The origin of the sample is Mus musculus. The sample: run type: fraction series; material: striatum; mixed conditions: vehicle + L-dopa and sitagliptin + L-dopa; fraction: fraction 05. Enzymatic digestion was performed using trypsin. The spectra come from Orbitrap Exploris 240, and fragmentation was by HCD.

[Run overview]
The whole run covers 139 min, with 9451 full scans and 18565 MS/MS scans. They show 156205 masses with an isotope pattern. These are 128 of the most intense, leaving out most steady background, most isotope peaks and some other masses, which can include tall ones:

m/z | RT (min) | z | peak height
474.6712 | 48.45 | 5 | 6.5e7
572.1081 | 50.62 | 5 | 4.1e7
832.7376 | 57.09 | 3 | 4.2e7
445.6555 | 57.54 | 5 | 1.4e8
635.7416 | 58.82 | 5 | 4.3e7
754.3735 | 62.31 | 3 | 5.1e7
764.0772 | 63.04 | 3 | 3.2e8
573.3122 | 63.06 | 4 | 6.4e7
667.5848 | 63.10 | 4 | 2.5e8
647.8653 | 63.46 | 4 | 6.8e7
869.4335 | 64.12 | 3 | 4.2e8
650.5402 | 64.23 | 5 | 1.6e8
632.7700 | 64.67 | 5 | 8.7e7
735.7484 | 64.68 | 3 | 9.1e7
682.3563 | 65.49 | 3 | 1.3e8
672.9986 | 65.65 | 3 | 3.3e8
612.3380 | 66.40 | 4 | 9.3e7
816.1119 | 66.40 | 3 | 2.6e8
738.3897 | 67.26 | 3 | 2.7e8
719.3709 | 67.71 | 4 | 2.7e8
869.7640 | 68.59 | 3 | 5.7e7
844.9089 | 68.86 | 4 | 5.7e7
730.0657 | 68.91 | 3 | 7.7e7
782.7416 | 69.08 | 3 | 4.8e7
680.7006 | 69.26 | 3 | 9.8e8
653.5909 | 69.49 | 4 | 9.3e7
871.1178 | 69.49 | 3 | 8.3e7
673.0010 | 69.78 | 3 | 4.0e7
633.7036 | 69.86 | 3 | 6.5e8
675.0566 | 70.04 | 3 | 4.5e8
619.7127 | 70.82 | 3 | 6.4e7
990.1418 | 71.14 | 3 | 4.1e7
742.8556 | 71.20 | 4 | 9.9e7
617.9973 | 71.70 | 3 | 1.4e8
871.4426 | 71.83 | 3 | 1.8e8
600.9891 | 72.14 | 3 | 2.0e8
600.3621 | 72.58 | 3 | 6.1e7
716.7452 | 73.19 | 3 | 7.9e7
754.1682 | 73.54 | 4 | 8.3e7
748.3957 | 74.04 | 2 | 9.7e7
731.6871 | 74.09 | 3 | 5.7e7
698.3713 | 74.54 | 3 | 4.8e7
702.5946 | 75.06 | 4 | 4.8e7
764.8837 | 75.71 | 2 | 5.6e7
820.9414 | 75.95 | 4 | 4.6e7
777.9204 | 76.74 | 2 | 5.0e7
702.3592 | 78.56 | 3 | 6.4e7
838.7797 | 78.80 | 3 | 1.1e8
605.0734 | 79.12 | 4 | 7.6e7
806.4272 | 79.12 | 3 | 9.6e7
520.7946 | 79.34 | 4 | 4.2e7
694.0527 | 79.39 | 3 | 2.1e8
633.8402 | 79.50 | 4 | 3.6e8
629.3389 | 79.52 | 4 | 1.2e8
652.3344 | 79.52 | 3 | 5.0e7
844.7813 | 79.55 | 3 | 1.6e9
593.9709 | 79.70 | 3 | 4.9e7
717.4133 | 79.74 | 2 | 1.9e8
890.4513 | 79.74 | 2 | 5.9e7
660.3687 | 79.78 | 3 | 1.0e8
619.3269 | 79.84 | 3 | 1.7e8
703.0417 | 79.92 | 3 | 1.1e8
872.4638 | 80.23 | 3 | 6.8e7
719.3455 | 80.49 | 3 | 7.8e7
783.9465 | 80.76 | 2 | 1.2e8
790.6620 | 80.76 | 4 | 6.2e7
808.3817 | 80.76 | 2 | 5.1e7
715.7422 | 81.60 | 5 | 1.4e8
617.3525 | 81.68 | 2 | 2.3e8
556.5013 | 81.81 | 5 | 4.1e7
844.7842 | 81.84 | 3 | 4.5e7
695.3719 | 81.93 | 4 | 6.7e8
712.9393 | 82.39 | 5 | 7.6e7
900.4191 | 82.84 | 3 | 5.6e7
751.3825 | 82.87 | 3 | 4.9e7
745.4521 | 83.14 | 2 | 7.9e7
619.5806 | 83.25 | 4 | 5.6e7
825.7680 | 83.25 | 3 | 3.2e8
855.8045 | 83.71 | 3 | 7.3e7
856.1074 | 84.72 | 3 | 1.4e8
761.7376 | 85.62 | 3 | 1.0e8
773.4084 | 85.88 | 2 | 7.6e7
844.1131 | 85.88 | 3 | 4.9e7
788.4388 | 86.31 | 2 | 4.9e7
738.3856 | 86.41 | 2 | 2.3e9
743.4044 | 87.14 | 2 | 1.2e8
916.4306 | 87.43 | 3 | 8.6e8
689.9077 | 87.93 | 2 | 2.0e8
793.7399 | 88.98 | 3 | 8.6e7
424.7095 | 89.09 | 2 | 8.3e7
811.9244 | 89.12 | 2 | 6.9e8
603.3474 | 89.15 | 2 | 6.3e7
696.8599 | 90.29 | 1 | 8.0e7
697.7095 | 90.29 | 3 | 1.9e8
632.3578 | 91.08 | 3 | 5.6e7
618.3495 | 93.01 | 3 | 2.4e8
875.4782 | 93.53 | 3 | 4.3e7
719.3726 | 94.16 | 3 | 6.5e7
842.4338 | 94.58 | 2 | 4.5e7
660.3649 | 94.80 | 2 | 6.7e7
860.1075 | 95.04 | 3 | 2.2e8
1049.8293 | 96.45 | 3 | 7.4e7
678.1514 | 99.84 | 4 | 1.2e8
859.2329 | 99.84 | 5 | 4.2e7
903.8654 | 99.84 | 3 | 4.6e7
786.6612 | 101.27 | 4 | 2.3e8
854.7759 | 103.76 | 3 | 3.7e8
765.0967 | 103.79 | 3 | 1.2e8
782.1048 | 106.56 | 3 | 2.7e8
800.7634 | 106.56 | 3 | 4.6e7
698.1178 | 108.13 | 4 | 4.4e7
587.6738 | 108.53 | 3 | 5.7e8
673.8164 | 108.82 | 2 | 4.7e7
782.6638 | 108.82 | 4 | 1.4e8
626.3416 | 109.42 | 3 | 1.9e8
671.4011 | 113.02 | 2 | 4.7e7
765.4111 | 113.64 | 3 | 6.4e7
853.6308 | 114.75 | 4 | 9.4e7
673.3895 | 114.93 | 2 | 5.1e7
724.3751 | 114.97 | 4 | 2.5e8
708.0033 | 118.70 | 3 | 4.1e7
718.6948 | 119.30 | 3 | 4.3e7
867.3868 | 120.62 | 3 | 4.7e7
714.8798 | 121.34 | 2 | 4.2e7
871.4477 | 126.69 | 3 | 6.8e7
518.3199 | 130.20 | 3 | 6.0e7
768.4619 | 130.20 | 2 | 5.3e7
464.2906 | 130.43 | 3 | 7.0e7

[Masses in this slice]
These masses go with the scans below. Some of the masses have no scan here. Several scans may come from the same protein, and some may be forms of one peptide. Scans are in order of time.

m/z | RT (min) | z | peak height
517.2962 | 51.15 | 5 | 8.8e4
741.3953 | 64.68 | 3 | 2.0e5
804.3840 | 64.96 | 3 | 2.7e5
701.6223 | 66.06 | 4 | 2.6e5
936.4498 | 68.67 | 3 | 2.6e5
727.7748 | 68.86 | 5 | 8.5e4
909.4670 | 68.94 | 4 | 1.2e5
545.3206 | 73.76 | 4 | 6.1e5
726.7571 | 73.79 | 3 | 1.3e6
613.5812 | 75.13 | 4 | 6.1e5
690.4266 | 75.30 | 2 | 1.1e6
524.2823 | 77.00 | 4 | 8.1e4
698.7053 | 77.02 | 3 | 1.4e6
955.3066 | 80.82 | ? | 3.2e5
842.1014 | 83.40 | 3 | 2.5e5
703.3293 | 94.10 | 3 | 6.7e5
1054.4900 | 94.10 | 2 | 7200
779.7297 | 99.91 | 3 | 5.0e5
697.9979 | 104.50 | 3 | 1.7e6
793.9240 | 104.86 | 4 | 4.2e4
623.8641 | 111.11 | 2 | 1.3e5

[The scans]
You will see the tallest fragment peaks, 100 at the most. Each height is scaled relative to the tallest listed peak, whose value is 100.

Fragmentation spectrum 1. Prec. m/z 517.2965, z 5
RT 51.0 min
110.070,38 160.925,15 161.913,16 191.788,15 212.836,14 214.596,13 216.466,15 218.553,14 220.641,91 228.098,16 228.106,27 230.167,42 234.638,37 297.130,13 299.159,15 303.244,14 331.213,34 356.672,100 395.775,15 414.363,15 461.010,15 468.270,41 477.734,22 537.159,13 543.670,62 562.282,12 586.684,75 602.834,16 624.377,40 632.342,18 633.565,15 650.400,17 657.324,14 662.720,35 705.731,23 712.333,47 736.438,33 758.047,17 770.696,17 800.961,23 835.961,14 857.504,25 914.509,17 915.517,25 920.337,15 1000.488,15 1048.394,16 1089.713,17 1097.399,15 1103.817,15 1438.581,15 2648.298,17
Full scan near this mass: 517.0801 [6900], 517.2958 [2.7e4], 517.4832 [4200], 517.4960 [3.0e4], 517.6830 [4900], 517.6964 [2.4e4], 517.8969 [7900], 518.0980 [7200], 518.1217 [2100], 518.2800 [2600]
Ion assignments:
ion	m/z
y3²⁺ +GK[TMT6plex]K[TMT6plex]	395.775
y10³⁺	543.670
y11³⁺ +E	586.684
y12³⁺ +I	624.377
y13³⁺ +D	662.720
y14³⁺ +E	705.731
b1 +[TMT6plex]-T	331.213
b2 +H	468.270
b2²⁺	234.638
b3²⁺ +E	299.159
b4 +D	712.333
b4²⁺	356.672
b6²⁺ +IE	477.734
y7-NH3²⁺	650.400
H immonium	110.070
tag ion	230.167
Best hit: [TMT6plex]-THEDIEAQIREIQGK[TMT6plex]K[TMT6plex]
Reliability: 90%
Next best: none in contention

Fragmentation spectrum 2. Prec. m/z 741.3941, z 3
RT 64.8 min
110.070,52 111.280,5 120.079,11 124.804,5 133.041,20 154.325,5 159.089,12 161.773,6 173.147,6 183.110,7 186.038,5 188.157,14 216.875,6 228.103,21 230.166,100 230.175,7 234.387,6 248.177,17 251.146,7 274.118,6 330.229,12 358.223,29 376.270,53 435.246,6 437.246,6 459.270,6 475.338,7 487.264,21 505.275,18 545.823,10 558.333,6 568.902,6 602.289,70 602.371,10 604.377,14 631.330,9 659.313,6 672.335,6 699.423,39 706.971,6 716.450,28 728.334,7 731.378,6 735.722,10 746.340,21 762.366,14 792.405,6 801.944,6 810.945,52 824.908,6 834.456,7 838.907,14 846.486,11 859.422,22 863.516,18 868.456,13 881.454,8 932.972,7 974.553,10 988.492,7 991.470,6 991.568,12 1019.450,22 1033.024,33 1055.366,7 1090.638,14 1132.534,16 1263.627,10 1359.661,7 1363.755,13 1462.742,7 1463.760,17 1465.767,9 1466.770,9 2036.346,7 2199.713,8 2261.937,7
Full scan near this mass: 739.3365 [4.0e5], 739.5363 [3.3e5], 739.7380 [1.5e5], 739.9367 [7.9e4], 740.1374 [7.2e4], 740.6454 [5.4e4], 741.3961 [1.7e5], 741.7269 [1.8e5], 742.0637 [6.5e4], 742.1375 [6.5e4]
Ion assignments:
ion	m/z
y1 +K[TMT6plex]	376.270
y4 +PSR	716.450
y5 +F	863.516
y6 +Q	991.568
y7 +V	1090.638
y7²⁺	545.823
y9 +C[Carbamidomethyl]L	1363.755
y12²⁺ +GSL	810.945
y13²⁺ +D	868.456
y14²⁺ +E	932.972
b1 +[TMT6plex]-Q	358.223
b2 +E	487.264
b3 +D	602.289
b4 +G	659.313
b5 +S	746.340
b6 +L	859.422
b7 +C[Carbamidomethyl]	1019.450
b8 +L	1132.534
b10 +VQ	1359.661
y4-NH3	699.423
y5-NH3	846.486
y6-NH3	974.553
y12-H2O²⁺	801.944
b5-H2O	728.334
a1	330.229
a2	459.270
prec-NH3³⁺	735.722
int LC[Carbamidomethyl]	274.118
F immonium	120.079
C(cam) immonium	133.041
tag ion	230.166
Best hit: [TMT6plex]-QEDGSLC[Carbamidomethyl]LVQFPSRK[TMT6plex]
Reliability: 99%
Next best: none in contention

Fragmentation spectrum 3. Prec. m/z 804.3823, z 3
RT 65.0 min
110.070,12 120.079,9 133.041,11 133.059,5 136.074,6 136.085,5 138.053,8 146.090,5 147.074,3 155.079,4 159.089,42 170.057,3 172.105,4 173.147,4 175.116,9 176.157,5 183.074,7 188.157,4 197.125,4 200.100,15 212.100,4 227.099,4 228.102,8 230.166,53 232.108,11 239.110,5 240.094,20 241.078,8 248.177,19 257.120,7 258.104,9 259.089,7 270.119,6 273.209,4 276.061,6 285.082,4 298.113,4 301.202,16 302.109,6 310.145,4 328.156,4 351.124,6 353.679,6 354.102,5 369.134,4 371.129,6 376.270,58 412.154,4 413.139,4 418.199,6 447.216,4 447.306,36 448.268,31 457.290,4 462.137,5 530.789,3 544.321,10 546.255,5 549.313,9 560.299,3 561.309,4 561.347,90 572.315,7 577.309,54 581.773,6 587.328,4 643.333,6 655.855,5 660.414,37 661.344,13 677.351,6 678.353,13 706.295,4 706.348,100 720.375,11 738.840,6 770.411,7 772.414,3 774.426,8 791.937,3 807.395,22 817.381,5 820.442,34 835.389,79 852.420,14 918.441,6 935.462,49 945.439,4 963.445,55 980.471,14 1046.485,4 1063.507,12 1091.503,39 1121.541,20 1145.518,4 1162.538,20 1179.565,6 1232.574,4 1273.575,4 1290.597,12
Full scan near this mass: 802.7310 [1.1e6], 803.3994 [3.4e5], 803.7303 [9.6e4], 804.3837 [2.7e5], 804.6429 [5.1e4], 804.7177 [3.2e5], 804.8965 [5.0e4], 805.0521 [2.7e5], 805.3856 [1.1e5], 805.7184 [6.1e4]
Ion assignments:
ion	m/z
y1 +K[TMT6plex]	376.270
y2 +A	447.306
y3 +N	561.347
y4 +V	660.414
y5 +C[Carbamidomethyl]	820.442
y6 +D	935.462
y7 +W	1121.541
b1 +[TMT6plex]-A	301.202
b2 +F	448.268
b3 +E	577.309
b4 +E	706.348
b5 +E	835.389
b6 +Q	963.445
b7 +Q	1091.503
b8 +A	1162.538
b9 +Q	1290.597
y3-NH3	544.321
y6-NH3	918.441
y8-NH3	1232.574
b5-H2O	817.381
b6-H2O	945.439
b8-NH3	1145.518
b9-NH3	1273.575
a1	273.209
a3	549.313
a4	678.353
a5	807.395
a7	1063.507
int QA-CO	172.105
int QA	200.100
int EQ-H2O	240.094
int EE-H2O	241.078
int QQ	257.120
int EQ	258.104
int EE	259.089
int DC[Carbamidomethyl]	276.061
int WD	302.109
int QQA	328.156
int WDC[Carbamidomethyl]	462.137
F immonium	120.079
C(cam) immonium	133.041
W immonium	159.089
tag ion	230.166
Best hit: [TMT6plex]-AFEEEQQAQWDC[Carbamidomethyl]VNAK[TMT6plex]
Reliability: 99%
Next best: none in contention

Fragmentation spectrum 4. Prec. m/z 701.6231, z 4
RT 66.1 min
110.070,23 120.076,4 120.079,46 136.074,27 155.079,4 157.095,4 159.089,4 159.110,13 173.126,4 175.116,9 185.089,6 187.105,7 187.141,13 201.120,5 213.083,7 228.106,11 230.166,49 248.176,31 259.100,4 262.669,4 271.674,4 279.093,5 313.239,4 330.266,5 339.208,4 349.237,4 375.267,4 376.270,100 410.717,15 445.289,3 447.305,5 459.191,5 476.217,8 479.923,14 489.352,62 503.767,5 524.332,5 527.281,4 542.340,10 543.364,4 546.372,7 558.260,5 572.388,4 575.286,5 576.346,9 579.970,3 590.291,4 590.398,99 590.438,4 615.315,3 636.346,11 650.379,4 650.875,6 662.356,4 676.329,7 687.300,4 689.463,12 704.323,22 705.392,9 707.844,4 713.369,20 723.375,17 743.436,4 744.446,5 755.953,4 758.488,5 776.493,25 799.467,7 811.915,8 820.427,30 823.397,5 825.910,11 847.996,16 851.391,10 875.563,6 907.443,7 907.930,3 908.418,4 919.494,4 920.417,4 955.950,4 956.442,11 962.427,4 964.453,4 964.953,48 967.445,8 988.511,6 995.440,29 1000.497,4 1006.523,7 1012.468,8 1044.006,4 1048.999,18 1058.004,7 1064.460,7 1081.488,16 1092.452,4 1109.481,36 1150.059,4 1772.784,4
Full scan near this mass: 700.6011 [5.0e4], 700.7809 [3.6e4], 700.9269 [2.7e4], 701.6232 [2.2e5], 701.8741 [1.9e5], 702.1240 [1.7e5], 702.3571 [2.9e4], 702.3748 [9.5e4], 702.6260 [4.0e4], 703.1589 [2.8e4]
Ion assignments:
ion	m/z
y1 +K[TMT6plex]	376.270
y2 +L	489.352
y3 +T	590.398
y4 +V	689.463
y5 +S	776.493
y6 +V	875.563
y9²⁺ +K[TMT6plex]YD	755.953
y10²⁺ +S	799.467
y11²⁺ +P	847.996
b4	476.217
b5 +V	575.286
b6 +E	704.323
b7 +F	851.391
b9 +SG	995.440
b10 +N	1109.481
b13²⁺ +PSK[TMT6plex]	825.910
b14²⁺ +Y	907.443
b15²⁺ +D	964.953
b17²⁺ +VS	1058.004
y3-H2O	572.388
y5-H2O	758.488
b4-NH3	459.191
b5-NH3	558.260
b6-NH3	687.300
b8-H2O	920.417
b10-NH3	1092.452
b15-H2O²⁺	955.950
b15-NH3²⁺	956.442
b17-H2O²⁺	1048.999
a6	676.329
a7	823.397
a9	967.445
a10	1081.488
int PS-CO	157.095
int VS-CO	159.110
int VT-CO	173.126
int PS	185.089
int VS	187.105
int VT	201.120
int SGN	259.100
int YD	279.093
int SK[TMT6plex]	445.289
int PSK[TMT6plex]-H2O	524.332
int PSK[TMT6plex]	542.340
int K[TMT6plex]YD	636.346
int SK[TMT6plex]YD	723.375
int PSK[TMT6plex]YD	820.427
int PSK[TMT6plex]YDV	919.494
F immonium	120.079
Y immonium	136.074
tag ion	230.166
Best hit: FGDRVEFSGNPSK[TMT6plex]YDVSVTLK[TMT6plex]
Reliability: 99%
Next best: none in contention

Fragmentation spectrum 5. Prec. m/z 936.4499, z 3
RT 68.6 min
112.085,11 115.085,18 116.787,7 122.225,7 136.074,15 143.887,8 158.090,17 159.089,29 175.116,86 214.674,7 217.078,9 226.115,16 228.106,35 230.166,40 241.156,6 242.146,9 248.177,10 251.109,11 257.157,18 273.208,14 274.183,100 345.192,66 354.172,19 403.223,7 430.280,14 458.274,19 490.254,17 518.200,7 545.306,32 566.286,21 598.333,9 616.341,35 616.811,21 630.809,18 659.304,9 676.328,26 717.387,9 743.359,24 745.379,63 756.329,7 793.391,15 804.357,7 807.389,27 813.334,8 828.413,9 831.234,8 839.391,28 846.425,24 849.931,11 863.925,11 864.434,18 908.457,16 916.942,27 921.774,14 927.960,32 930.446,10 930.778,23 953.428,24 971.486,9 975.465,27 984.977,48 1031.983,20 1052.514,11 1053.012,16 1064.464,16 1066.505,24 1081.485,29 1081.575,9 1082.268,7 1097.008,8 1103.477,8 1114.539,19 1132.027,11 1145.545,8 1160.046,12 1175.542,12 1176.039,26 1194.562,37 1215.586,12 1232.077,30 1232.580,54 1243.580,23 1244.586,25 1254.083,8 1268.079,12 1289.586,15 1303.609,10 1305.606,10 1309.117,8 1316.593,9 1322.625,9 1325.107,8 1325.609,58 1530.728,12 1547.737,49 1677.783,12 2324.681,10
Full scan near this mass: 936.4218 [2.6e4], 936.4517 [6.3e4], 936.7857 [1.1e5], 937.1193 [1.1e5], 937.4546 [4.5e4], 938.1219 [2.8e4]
Ion assignments:
ion	m/z
y1 +R	175.116
y2 +V	274.183
y3 +E	403.223
y4 +S	490.254
y5 +W	676.328
y6 +Y	839.391
y7 +N	953.428
y8 +Q	1081.485
y9 +L	1194.562
y10 +Q	1322.625
y12 +PQ	1547.737
y14²⁺ +RE	916.942
y16²⁺ +TE	1031.983
y18²⁺ +AE	1132.027
y19²⁺ +S	1175.542
y20²⁺ +I	1232.077
b1 +[TMT6plex]-D	345.192
b2 +I	458.274
b3 +S	545.306
b4 +A	616.341
b5 +E	745.379
b6 +T	846.425
b7 +E	975.465
b8²⁺ +R	566.286
b9²⁺ +E	630.809
b11²⁺ +PQ	743.359
b12²⁺ +Q	807.389
b13²⁺ +L	863.925
b14²⁺ +Q	927.960
b15²⁺ +N	984.977
b16²⁺ +Y	1066.505
y1-NH3	158.090
y2-NH3	257.157
y5-NH3	659.304
y8-NH3	1064.464
y10-NH3	1305.606
b4-H2O	598.333
b6-H2O	828.413
b8-NH3	1114.539
b9-NH3	1243.580
a2	430.280
a5	717.387
prec-H2O³⁺	930.446
prec-NH3³⁺	930.778
int SE	217.078
int PQ	226.115
int QL	242.146
int PQQ	354.172
R-NH3 immonium	112.085
Y immonium	136.074
W immonium	159.089
tag ion	230.166
b13²⁺ 13C	864.434
y19²⁺ 13C	1176.039
y20²⁺ 13C	1232.580
b9-NH3 13C	1244.586
Best hit: [TMT6plex]-DISAETEREPQQLQNYWSEVR
Reliability: 99%
Next best: none in contention

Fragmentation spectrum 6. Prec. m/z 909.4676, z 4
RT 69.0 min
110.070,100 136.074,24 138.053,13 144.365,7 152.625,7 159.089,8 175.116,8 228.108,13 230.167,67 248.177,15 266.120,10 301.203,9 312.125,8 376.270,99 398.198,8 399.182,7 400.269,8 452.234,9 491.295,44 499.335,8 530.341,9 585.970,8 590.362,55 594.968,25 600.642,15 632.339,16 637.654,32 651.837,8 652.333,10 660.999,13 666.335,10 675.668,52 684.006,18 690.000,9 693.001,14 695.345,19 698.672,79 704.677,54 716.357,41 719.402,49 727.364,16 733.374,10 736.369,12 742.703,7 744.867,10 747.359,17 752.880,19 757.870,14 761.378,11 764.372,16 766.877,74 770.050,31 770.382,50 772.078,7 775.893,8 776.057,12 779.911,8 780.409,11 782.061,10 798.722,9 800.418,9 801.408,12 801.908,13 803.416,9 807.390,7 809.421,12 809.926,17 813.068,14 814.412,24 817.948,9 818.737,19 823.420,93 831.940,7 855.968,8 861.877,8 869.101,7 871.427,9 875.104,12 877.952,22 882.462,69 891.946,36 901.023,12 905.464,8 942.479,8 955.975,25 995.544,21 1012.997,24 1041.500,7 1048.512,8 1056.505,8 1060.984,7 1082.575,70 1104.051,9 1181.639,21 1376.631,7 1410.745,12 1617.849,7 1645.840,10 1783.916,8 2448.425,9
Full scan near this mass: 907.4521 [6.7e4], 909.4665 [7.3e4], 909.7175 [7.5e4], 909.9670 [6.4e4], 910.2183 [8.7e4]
Ion assignments:
ion	m/z
y1 +K[TMT6plex]	376.270
y2 +D	491.295
y3 +V	590.362
y4 +E	719.402
y5 +Y	882.462
y6 +I	995.544
y7 +S	1082.575
y8 +V	1181.639
y10 +TQ	1410.745
b1 +[TMT6plex]-A	301.203
b4 +TTE	632.339
b5 +D	747.359
b6²⁺ +R	452.234
b10²⁺	651.837
b11²⁺ +E	716.357
b12²⁺ +T	766.877
b13 +L	1645.840
b13²⁺	823.420
b14²⁺ +H	891.946
b14³⁺	594.968
b15²⁺ +Q	955.975
b15³⁺	637.654
b16²⁺ +N	1012.997
b16³⁺	675.668
b17²⁺ +S	1056.505
b17³⁺	704.677
b19³⁺ +IT	776.057
b20³⁺ +Q	818.737
b12-H2O²⁺	757.870
b13-H2O²⁺	814.412
b18-H2O²⁺	1104.051
a13	1617.849
int HQ	266.120
H immonium	110.070
Y immonium	136.074
tag ion	230.167
b10²⁺ 13C	652.333
Best hit: [TMT6plex]-ATTEDRNTALETLHQNSITQVSIYEVDK[TMT6plex]
Reliability: 99%
Next best: none in contention

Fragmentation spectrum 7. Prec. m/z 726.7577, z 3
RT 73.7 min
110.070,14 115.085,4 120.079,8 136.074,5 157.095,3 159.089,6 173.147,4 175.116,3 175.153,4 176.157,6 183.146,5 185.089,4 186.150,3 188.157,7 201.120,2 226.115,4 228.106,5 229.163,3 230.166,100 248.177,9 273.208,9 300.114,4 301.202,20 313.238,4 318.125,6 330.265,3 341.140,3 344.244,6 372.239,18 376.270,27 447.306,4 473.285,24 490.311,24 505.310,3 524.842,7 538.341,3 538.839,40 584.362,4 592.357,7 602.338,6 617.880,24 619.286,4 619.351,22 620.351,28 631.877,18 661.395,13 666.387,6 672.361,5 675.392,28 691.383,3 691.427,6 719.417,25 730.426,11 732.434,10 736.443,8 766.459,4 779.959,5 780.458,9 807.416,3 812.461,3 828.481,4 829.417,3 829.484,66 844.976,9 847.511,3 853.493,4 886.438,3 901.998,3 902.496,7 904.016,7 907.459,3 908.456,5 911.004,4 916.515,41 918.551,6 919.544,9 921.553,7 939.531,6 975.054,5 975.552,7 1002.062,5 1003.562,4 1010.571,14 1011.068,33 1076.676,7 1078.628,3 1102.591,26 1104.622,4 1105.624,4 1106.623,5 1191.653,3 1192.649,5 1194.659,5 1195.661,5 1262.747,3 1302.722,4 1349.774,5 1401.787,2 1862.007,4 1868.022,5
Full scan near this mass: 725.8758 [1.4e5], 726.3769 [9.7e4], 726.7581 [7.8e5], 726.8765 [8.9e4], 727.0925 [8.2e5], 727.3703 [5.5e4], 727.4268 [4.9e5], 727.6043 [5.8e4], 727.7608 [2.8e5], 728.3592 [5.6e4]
Ion assignments:
ion	m/z
y1 +K[TMT6plex]	376.270
y2 +N	490.311
y3 +E	619.351
y4 +L	732.434
y5 +P	829.484
y6 +S	916.515
y7 +W	1102.591
y8²⁺ +K[TMT6plex]	730.426
y9²⁺ +V	779.959
y10²⁺ +F	853.493
y11²⁺ +T	904.016
y12²⁺ +A	939.531
b1 +[TMT6plex]-A	301.202
b2 +A	372.239
b3 +T	473.285
b4 +F	620.351
b5 +V	719.417
b6 +K[TMT6plex]	1076.676
b6²⁺	538.839
b7 +W	1262.747
b7²⁺	631.877
b8 +S	1349.774
b8²⁺	675.392
b10²⁺ +PL	780.458
b11²⁺ +E	844.976
b12²⁺ +N	901.998
y5-NH3	812.461
b4-H2O	602.338
b8-H2O²⁺	666.387
a1	273.208
a2	344.244
a4	592.357
a5	691.427
int SP-CO	157.095
int SP	185.089
F immonium	120.079
W immonium	159.089
tag ion	230.166
Best hit: [TMT6plex]-AATFVK[TMT6plex]WSPLENK[TMT6plex]
Reliability: 99%
Next best: none in contention

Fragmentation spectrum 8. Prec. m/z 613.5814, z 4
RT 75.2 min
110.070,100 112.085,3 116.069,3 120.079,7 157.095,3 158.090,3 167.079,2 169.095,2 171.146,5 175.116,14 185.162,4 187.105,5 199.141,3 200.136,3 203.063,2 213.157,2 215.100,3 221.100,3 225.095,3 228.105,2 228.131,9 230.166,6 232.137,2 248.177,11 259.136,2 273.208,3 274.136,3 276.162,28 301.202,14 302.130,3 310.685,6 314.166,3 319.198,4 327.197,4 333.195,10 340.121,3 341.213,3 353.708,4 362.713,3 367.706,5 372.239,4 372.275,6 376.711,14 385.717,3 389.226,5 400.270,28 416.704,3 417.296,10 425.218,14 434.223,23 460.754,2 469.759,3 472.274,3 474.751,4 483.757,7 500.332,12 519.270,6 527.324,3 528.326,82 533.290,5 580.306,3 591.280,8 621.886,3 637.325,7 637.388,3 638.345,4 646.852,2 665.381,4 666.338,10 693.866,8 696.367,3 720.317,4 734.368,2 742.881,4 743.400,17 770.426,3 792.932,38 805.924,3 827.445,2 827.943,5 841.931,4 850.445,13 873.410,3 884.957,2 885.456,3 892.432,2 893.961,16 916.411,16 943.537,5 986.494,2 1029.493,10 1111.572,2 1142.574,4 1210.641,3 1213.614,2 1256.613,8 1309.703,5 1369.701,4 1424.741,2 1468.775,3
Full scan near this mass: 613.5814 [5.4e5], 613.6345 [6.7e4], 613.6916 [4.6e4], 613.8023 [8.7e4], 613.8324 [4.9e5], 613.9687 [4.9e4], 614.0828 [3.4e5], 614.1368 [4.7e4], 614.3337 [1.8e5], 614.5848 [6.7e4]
Ion assignments:
ion	m/z
y1 +R	175.116
y2 +T	276.162
y4 +WE	591.280
y5 +E	720.317
y9²⁺	580.306
y10²⁺ +N	637.325
y10³⁺	425.218
y11²⁺ +I	693.866
y12²⁺ +V	743.400
y13²⁺ +V	792.932
y14²⁺ +N[Deamidated]	850.445
y15²⁺ +S	893.961
b1 +[TMT6plex]-A	301.202
b2 +V	400.270
b3 +Q	528.326
b4 +H	665.381
b4²⁺	333.195
b5²⁺ +S	376.711
b6²⁺ +N[Deamidated]	434.223
b7²⁺ +V	483.757
b8²⁺ +V	533.290
b10²⁺ +IN	646.852
y1-NH3	158.090
y2-NH3	259.136
y7-NH3	916.411
y8-NH3	1029.493
y9-NH3	1142.574
y10-NH3	1256.613
y11-NH3	1369.701
y12-NH3	1468.775
y14-NH3²⁺	841.931
y15-H2O²⁺	884.957
y15-NH3²⁺	885.456
b5-H2O²⁺	367.706
b7-H2O²⁺	474.751
a1	273.208
a2	372.275
a3	500.332
a4	637.388
int VV-CO	171.146
int VI-CO	185.162
int N[Deamidated]V-CO	187.105
int VV	199.141
int VQ-CO	200.136
int SN[Deamidated]	203.063
int VI	213.157
int N[Deamidated]V	215.100
int HS	225.095
int VQ	228.131
int SN[Deamidated]V	302.130
int N[Deamidated]VV	314.166
int VIN	327.197
int HSN[Deamidated]	340.121
int INL	341.213
H immonium	110.070
R-NH3 immonium	112.085
tag ion	230.166
Best hit: [TMT6plex]-AVQHSN[Deamidated]VVINLIGREWETR
Reliability: 99%
Next best: none in contention

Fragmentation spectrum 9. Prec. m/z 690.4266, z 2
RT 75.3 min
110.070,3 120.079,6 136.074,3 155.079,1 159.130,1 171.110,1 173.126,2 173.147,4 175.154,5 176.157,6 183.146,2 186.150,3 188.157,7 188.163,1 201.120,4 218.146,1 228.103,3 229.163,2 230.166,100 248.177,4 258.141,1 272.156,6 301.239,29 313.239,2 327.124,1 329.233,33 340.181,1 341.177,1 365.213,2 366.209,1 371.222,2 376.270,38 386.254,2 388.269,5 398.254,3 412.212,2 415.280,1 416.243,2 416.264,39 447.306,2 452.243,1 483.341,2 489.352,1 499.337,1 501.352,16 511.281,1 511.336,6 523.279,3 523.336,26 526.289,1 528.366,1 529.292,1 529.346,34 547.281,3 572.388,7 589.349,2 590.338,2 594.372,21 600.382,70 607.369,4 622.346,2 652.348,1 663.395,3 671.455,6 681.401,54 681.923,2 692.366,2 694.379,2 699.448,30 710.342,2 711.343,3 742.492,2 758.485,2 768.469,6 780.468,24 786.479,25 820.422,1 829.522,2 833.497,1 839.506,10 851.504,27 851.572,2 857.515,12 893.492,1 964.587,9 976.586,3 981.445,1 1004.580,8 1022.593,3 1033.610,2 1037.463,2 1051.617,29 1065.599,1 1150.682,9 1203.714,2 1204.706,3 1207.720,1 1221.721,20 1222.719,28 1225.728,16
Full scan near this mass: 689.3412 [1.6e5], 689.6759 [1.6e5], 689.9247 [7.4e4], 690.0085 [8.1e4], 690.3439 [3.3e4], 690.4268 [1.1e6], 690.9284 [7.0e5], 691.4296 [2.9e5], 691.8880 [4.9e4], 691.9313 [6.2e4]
Ion assignments:
ion	m/z
y1 +K[TMT6plex]	376.270
y2 +F	523.336
y3 +A	594.372
y4 +S	681.401
y5 +V	780.468
y6 +A	851.504
y7 +L	964.587
y8 +S	1051.617
b1 +[TMT6plex]-V	329.233
b2 +S	416.264
b3 +L	529.346
b4 +A	600.382
b5 +V	699.448
b6 +S	786.479
b7 +A	857.515
b8 +F	1004.580
y4-H2O	663.395
y6-H2O	833.497
y8-H2O	1033.610
b2-H2O	398.254
b3-H2O	511.336
b6-H2O	768.469
b7-H2O	839.506
a1	301.239
a2	388.269
a3	501.352
a4	572.388
a5	671.455
a6	758.485
a7	829.522
a8	976.586
int AV	171.110
int SL-CO	173.126
int SL	201.120
int AVS	258.141
int SLA	272.156
int SLAV	371.222
F immonium	120.079
tag ion	230.166
Best hit: [TMT6plex]-VSLAVSAFK[TMT6plex]
Reliability: 99%
Next best: none in contention

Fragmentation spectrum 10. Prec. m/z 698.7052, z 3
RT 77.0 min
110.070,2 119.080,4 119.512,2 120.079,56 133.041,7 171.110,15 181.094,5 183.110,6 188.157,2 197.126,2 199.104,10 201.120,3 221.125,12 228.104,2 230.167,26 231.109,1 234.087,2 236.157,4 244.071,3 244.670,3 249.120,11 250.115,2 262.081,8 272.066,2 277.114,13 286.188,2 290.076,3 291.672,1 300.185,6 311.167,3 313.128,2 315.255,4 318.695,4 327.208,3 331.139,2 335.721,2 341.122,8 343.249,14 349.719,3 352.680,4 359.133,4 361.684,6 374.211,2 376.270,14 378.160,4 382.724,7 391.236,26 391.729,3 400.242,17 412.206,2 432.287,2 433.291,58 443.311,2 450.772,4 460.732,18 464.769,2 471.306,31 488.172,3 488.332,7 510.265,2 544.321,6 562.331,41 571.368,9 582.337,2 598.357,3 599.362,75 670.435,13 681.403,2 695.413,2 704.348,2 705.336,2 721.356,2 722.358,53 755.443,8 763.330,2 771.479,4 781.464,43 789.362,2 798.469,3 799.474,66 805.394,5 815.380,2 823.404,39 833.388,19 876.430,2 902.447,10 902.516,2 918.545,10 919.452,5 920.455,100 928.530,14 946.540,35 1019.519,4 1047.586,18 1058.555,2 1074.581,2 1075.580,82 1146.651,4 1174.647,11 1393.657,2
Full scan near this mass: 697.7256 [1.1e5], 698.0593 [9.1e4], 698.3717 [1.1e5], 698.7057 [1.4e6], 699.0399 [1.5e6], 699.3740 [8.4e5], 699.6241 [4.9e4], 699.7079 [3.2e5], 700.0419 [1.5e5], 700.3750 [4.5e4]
Ion assignments:
ion	m/z
y1 +K[TMT6plex]	376.270
y2 +G	433.291
y3 +E	562.331
y4 +C[Carbamidomethyl]	722.358
y4²⁺	361.684
y5 +T	823.404
y5²⁺	412.206
y6 +P	920.455
y6²⁺	460.732
y7 +V	1019.519
y7²⁺	510.265
y13²⁺	876.430
b1 +[TMT6plex]-L	343.249
b2 +Q	471.306
b3 +Q	599.362
b5 +VT	799.474
b6 +F	946.540
b7 +E	1075.580
b8 +V	1174.647
y3-H2O	544.321
y4-H2O	704.348
y4-NH3	705.336
y4-H2O²⁺	352.680
y5-H2O	805.394
y6-H2O	902.447
b3-NH3	582.337
b4-NH3	681.403
b5-H2O	781.464
b6-H2O	928.530
b7-NH3	1058.555
a1	315.255
a2	443.311
a3	571.368
a5	771.479
a6	918.545
a7	1047.586
a8	1146.651
int PT-CO	171.110
int PT-H2O	181.094
int VT-H2O	183.110
int VP	197.126
int PT	199.104
int VT	201.120
int TF-CO	221.125
int TF-H2O	231.109
int TC[Carbamidomethyl]-CO	234.087
int TC[Carbamidomethyl]-H2O	244.071
int TF	249.120
int TC[Carbamidomethyl]	262.081
int C[Carbamidomethyl]E-H2O	272.066
int FE	277.114
int C[Carbamidomethyl]E	290.076
int PTC[Carbamidomethyl]-H2O	341.122
int PTC[Carbamidomethyl]	359.133
int TFE	378.160
int PTC[Carbamidomethyl]E	488.172
F immonium	120.079
C(cam) immonium	133.041
tag ion	230.167
Best hit: [TMT6plex]-LQQVTFEVPTC[Carbamidomethyl]EGK[TMT6plex]
Reliability: 99%
Next best: none in contention

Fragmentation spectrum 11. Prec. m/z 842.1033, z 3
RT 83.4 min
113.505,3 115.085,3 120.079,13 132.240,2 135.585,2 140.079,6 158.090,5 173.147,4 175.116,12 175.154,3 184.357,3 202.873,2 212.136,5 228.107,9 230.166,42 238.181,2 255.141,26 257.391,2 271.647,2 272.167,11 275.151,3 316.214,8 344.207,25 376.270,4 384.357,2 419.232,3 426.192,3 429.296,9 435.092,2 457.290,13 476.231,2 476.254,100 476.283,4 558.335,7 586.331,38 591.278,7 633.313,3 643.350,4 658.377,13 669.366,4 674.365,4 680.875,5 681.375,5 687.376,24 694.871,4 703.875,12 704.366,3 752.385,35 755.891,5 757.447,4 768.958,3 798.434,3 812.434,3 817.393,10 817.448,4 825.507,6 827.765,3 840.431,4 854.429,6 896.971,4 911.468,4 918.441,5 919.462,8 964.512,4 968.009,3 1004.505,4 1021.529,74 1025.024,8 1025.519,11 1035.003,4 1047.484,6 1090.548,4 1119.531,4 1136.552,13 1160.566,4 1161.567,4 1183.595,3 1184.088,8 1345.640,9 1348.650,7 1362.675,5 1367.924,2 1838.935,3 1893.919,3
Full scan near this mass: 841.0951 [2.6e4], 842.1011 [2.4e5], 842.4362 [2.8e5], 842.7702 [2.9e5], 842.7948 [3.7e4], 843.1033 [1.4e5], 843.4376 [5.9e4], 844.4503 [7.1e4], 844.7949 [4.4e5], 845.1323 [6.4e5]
Ion assignments:
ion	m/z
y1 +R	175.116
y2 +P	272.167
y3 +F	419.232
y4 +G	476.254
y5 +D	591.278
y6 +L	704.366
y7 +L	817.448
y8 +F	964.512
y9 +G	1021.529
y10 +N[Deamidated]	1136.552
y14²⁺	919.462
b1 +[TMT6plex]-N	344.207
b2 +L	457.290
b3 +E	586.331
b4 +T	687.376
b8²⁺	694.871
b9²⁺ +N[Deamidated]	752.385
b11²⁺ +GF	854.429
b14²⁺ +LLD	1025.024
y1-NH3	158.090
y2-NH3	255.141
y9-NH3	1004.505
y10-NH3	1119.531
b4-H2O	669.366
a1	316.214
a2	429.296
a3	558.335
int C[Carbamidomethyl]K[TMT6plex]N[Deamidated]	633.313
int PSC[Carbamidomethyl]K[TMT6plex]N[Deamidated]	817.393
F immonium	120.079
tag ion	230.166
b14²⁺ 13C	1025.519
Best hit: [TMT6plex]-NLETPSC[Carbamidomethyl]K[TMT6plex]N[Deamidated]GFLLDGFPR
Reliability: 99%
Next best: none in contention

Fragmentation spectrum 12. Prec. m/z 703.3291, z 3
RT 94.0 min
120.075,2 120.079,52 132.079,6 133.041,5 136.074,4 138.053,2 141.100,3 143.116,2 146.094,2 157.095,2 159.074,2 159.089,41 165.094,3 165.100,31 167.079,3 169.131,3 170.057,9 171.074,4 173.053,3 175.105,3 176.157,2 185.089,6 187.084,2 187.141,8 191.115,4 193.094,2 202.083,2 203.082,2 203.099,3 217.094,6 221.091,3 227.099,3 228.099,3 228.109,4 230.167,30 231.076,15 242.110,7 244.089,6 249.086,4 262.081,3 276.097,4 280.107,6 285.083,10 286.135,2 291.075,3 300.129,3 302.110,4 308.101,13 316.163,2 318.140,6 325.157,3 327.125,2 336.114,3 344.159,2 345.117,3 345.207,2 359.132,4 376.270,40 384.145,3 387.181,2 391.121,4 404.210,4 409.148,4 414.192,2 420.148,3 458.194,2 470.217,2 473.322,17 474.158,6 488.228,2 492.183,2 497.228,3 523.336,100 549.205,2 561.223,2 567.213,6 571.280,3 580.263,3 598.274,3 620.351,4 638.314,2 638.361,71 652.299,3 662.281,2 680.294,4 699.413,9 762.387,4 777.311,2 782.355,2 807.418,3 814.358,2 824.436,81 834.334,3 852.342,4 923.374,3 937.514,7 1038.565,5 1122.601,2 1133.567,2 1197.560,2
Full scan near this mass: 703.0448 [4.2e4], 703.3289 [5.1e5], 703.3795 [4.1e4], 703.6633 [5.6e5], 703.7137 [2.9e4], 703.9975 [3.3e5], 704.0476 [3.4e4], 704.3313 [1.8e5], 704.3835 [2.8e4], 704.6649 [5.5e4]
Ion assignments:
ion	m/z
y1 +K[TMT6plex]	376.270
y2 +F	523.336
y3 +D	638.361
y4 +W	824.436
y5 +I	937.514
y6 +T	1038.565
b2 +FC[Carbamidomethyl]	308.101
b3 +T	409.148
b5 +TG	567.213
b6 +I	680.294
b8 +DG	852.342
b9 +A	923.374
y3-H2O	620.351
y4-NH3	807.418
y4-NH3²⁺	404.210
b4-H2O	492.183
b5-H2O	549.205
b6-H2O	662.281
b7-H2O	777.311
b8-H2O	834.334
a2	280.107
a6	652.299
int TG	159.074
int DG	173.053
int TT-CO	175.105
int TT-H2O	185.089
int TT	203.099
int M[Oxidation]T-CO	221.091
int M[Oxidation]T-H2O	231.076
int DGA	244.089
int M[Oxidation]T	249.086
int C[Carbamidomethyl]T	262.081
int GAM[Oxidation]	276.097
int GID	286.135
int WD	302.110
int TGID	387.181
int DGAM[Oxidation]	391.121
int C[Carbamidomethyl]TTG	420.148
F immonium	120.079
C(cam) immonium	133.041
W immonium	159.089
tag ion	230.167
Best hit: FC[Carbamidomethyl]TTGIDGAM[Oxidation]TIWDFK[TMT6plex]
Reliability: 99%
Next best: none in contention

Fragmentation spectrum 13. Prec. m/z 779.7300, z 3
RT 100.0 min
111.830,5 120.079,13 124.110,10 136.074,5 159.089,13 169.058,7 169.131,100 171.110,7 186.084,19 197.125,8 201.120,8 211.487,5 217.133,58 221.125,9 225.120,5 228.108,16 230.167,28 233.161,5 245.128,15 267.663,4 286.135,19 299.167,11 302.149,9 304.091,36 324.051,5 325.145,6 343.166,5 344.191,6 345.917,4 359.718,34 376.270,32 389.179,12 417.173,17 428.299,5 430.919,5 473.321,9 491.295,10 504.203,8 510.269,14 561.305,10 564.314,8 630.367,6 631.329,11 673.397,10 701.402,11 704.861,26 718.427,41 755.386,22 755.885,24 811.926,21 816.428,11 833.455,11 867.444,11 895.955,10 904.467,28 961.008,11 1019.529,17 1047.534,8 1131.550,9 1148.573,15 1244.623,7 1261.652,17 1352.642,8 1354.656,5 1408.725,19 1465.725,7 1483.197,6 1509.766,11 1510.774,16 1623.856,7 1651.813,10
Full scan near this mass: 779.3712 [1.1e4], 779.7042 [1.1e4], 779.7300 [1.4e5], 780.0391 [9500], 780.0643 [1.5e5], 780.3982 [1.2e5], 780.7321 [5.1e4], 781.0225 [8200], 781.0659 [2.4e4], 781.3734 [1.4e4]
Ion assignments:
ion	m/z
y1 +K[TMT6plex]	376.270
y2 +D	491.295
y4 +AR	718.427
y4²⁺	359.718
y5 +D	833.455
y6 +W	1019.529
y6²⁺	510.269
y7 +E	1148.573
y8 +L	1261.652
y8²⁺	631.329
y9 +F	1408.725
y9²⁺	704.861
y10 +T	1509.766
y10²⁺	755.386
y11²⁺ +L	811.926
y13²⁺ +GQ	904.467
y14²⁺ +L	961.008
b2 +LM	245.128
b3 +G	302.149
b4 +D	417.173
y3-NH3	630.367
y4-NH3	701.402
y5-NH3	816.428
y7-NH3	1131.550
y8-NH3	1244.623
y12-NH3²⁺	867.444
y13-NH3²⁺	895.955
a2	217.133
a4	389.179
int LG	171.110
int GQ	186.084
int GDL	286.135
int LGQ	299.167
int MGD	304.091
int DAR	343.166
F immonium	120.079
W immonium	159.089
tag ion	230.167
y10²⁺ 13C	755.885
y10 13C	1510.774
Best hit: LMGDLGQLTFLEWDARDK[TMT6plex]
Reliability: 99%
Next best: none in contention

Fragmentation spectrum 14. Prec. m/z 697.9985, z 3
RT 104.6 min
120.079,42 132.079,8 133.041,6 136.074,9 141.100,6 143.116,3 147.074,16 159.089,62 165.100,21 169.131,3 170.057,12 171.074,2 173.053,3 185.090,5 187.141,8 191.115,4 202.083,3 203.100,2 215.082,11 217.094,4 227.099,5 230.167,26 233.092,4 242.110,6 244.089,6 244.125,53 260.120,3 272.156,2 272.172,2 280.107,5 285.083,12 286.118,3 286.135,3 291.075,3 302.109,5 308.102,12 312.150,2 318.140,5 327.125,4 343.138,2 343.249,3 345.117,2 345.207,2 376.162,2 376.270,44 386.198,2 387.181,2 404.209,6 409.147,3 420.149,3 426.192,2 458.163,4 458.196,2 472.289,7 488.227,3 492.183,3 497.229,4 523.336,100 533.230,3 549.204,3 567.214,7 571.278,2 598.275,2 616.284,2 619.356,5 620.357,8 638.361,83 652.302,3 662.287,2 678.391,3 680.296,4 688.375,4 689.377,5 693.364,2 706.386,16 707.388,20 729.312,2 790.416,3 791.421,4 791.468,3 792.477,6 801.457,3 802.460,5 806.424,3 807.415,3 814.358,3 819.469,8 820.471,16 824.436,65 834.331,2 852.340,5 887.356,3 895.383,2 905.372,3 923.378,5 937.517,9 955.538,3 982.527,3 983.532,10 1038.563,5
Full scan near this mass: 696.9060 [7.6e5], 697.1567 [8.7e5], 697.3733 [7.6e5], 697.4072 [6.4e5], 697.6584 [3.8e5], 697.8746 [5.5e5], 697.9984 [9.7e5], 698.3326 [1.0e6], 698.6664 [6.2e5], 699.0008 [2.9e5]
Compared with scan 12, this peptide measures about 15.99 Da lighter. Recurring here: that scan's b8, b9, y1, y2, y3, y4, y5 and y6.
Ion assignments:
ion	m/z
y1 +K[TMT6plex]	376.270
y2 +F	523.336
y3 +D	638.361
y4 +W	824.436
y5 +I	937.517
y6 +T	1038.563
b2 +FC[Carbamidomethyl]	308.102
b3 +T	409.147
b5 +TG	567.214
b6 +I	680.296
b8 +DG	852.340
b9 +A	923.378
y4-H2O	806.424
y4-NH3	807.415
y4-NH3²⁺	404.209
b4-H2O	492.183
b5-H2O	549.204
b6-H2O	662.287
b8-H2O	834.331
b9-H2O	905.372
a2	280.107
a6	652.302
a9	895.383
int DG	173.053
int TT-H2O	185.090
int TT	203.100
int MT-H2O	215.082
int MT	233.092
int TTG-H2O	242.110
int DGA	244.089
int TTG	260.120
int TGI	272.156
int GID	286.135
int WD	302.109
int TGID	387.181
int C[Carbamidomethyl]TTG	420.149
F immonium	120.079
C(cam) immonium	133.041
W immonium	159.089
tag ion	230.167
Best hit: FC[Carbamidomethyl]TTGIDGAMTIWDFK[TMT6plex]
Reliability: 99%
Next best: none in contention

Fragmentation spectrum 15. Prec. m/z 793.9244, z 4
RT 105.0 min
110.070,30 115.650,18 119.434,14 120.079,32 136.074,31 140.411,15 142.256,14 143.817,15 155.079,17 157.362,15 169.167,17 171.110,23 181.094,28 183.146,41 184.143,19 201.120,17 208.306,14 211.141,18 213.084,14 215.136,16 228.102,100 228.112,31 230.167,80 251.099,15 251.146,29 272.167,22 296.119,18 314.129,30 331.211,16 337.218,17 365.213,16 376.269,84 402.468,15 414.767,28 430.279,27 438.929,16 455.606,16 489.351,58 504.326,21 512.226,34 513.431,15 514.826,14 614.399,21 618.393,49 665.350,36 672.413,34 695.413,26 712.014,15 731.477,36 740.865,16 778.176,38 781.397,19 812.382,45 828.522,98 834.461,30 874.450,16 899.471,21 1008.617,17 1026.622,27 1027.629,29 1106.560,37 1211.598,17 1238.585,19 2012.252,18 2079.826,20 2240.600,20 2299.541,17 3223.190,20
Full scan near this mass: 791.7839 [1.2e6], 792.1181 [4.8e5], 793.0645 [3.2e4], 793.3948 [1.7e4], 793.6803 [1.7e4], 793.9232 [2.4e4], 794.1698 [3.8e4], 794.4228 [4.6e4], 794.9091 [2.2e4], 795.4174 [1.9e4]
Ion assignments:
ion	m/z
y1 +K[TMT6plex]	376.269
y2 +L	489.351
y3 +E	618.393
y4 +L	731.477
y5 +P	828.522
y5²⁺	414.767
y7 +PT	1026.622
y13²⁺	834.461
b2 +IH	251.146
b6	665.350
b7 +M[Oxidation]	812.382
b11	1238.585
y7-H2O	1008.617
int PTD-H2O	296.119
int PTD	314.129
int PGLED	512.226
H immonium	110.070
tag ion	230.167
y7 13C	1027.629
Best hit: IHISDVM[Oxidation]PTDLPGLEDLGVQPTPLELK[TMT6plex]
Reliability: 90%
Next best: none in contention

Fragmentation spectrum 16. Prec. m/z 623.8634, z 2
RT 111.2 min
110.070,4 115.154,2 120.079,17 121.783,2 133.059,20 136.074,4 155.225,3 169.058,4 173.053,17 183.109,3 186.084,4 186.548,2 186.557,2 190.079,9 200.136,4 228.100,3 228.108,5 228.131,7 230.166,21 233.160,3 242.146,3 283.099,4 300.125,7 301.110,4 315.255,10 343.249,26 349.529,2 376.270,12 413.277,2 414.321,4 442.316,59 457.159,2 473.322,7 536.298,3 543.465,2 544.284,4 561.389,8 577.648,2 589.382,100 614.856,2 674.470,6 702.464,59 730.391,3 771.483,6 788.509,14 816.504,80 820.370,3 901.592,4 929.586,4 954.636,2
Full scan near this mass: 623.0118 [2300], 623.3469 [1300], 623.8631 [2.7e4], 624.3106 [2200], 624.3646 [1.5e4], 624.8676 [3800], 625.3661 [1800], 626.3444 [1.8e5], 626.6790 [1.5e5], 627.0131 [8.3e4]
Ion assignments: none made
Best hit: no peptide assigned

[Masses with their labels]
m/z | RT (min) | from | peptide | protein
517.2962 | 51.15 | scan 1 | [TMT6plex]-THEDIEAQIREIQGK[TMT6plex]K[TMT6plex] | Sf3b1
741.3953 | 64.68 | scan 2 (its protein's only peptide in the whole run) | [TMT6plex]-QEDGSLC[Carbamidomethyl]LVQFPSRK[TMT6plex] | Srp19 (rests on one peptide)
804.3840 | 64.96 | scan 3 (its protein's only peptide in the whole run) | [TMT6plex]-AFEEEQQAQWDC[Carbamidomethyl]VNAK[TMT6plex] | Cpne7 (rests on one peptide)
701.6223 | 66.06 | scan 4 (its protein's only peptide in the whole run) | FGDRVEFSGNPSK[TMT6plex]YDVSVTLK[TMT6plex] | Scn2b (rests on one peptide)
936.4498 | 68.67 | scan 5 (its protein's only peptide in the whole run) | [TMT6plex]-DISAETEREPQQLQNYWSEVR | Fam193a (rests on one peptide)
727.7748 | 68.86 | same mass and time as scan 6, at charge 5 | [TMT6plex]-ATTEDRNTALETLHQNSITQVSIYEVDK[TMT6plex] | Arpc1a
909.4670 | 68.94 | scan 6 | [TMT6plex]-ATTEDRNTALETLHQNSITQVSIYEVDK[TMT6plex] | Arpc1a
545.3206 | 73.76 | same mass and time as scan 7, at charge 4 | [TMT6plex]-AATFVK[TMT6plex]WSPLENK[TMT6plex] | Arpc1a
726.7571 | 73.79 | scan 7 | [TMT6plex]-AATFVK[TMT6plex]WSPLENK[TMT6plex] | Arpc1a
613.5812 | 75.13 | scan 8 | [TMT6plex]-AVQHSN[Deamidated]VVINLIGREWETR | Ndufa9
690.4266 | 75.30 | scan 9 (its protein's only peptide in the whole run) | [TMT6plex]-VSLAVSAFK[TMT6plex] | Phf24 (rests on one peptide)
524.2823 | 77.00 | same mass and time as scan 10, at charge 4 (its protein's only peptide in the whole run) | [TMT6plex]-LQQVTFEVPTC[Carbamidomethyl]EGK[TMT6plex] | Synpr (rests on one peptide)
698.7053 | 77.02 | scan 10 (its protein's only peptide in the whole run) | [TMT6plex]-LQQVTFEVPTC[Carbamidomethyl]EGK[TMT6plex] | Synpr (rests on one peptide)
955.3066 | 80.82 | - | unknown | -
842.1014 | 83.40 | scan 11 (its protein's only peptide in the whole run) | [TMT6plex]-NLETPSC[Carbamidomethyl]K[TMT6plex]N[Deamidated]GFLLDGFPR | Ak2 (rests on one peptide)
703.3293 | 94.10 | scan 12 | FC[Carbamidomethyl]TTGIDGAM[Oxidation]TIWDFK[TMT6plex] | Arpc1a
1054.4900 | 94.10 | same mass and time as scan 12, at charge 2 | FC[Carbamidomethyl]TTGIDGAM[Oxidation]TIWDFK[TMT6plex] | Arpc1a
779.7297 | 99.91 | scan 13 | LMGDLGQLTFLEWDARDK[TMT6plex] | Ndufa9
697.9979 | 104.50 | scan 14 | FC[Carbamidomethyl]TTGIDGAMTIWDFK[TMT6plex] | Arpc1a
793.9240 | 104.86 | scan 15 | IHISDVM[Oxidation]PTDLPGLEDLGVQPTPLELK[TMT6plex] | Ndufa9
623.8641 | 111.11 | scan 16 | unknown | -

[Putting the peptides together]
- Scans 6, 7, 12 and 14: 3 peptides of Actin-related protein 2/3 complex subunit 1A (Arpc1a, Q9R0Q6). These scans cover residues 98-110, 310-337 and 343-358 of its 370 residues.
- Scans 8, 13 and 15: 3 peptides of NADH dehydrogenase [ubiquinone] 1 alpha subcomplex subunit 9, mitochondrial (Ndufa9, Q9DC69). These scans cover residues 96-113, 119-137 and 322-348 of its 377 residues.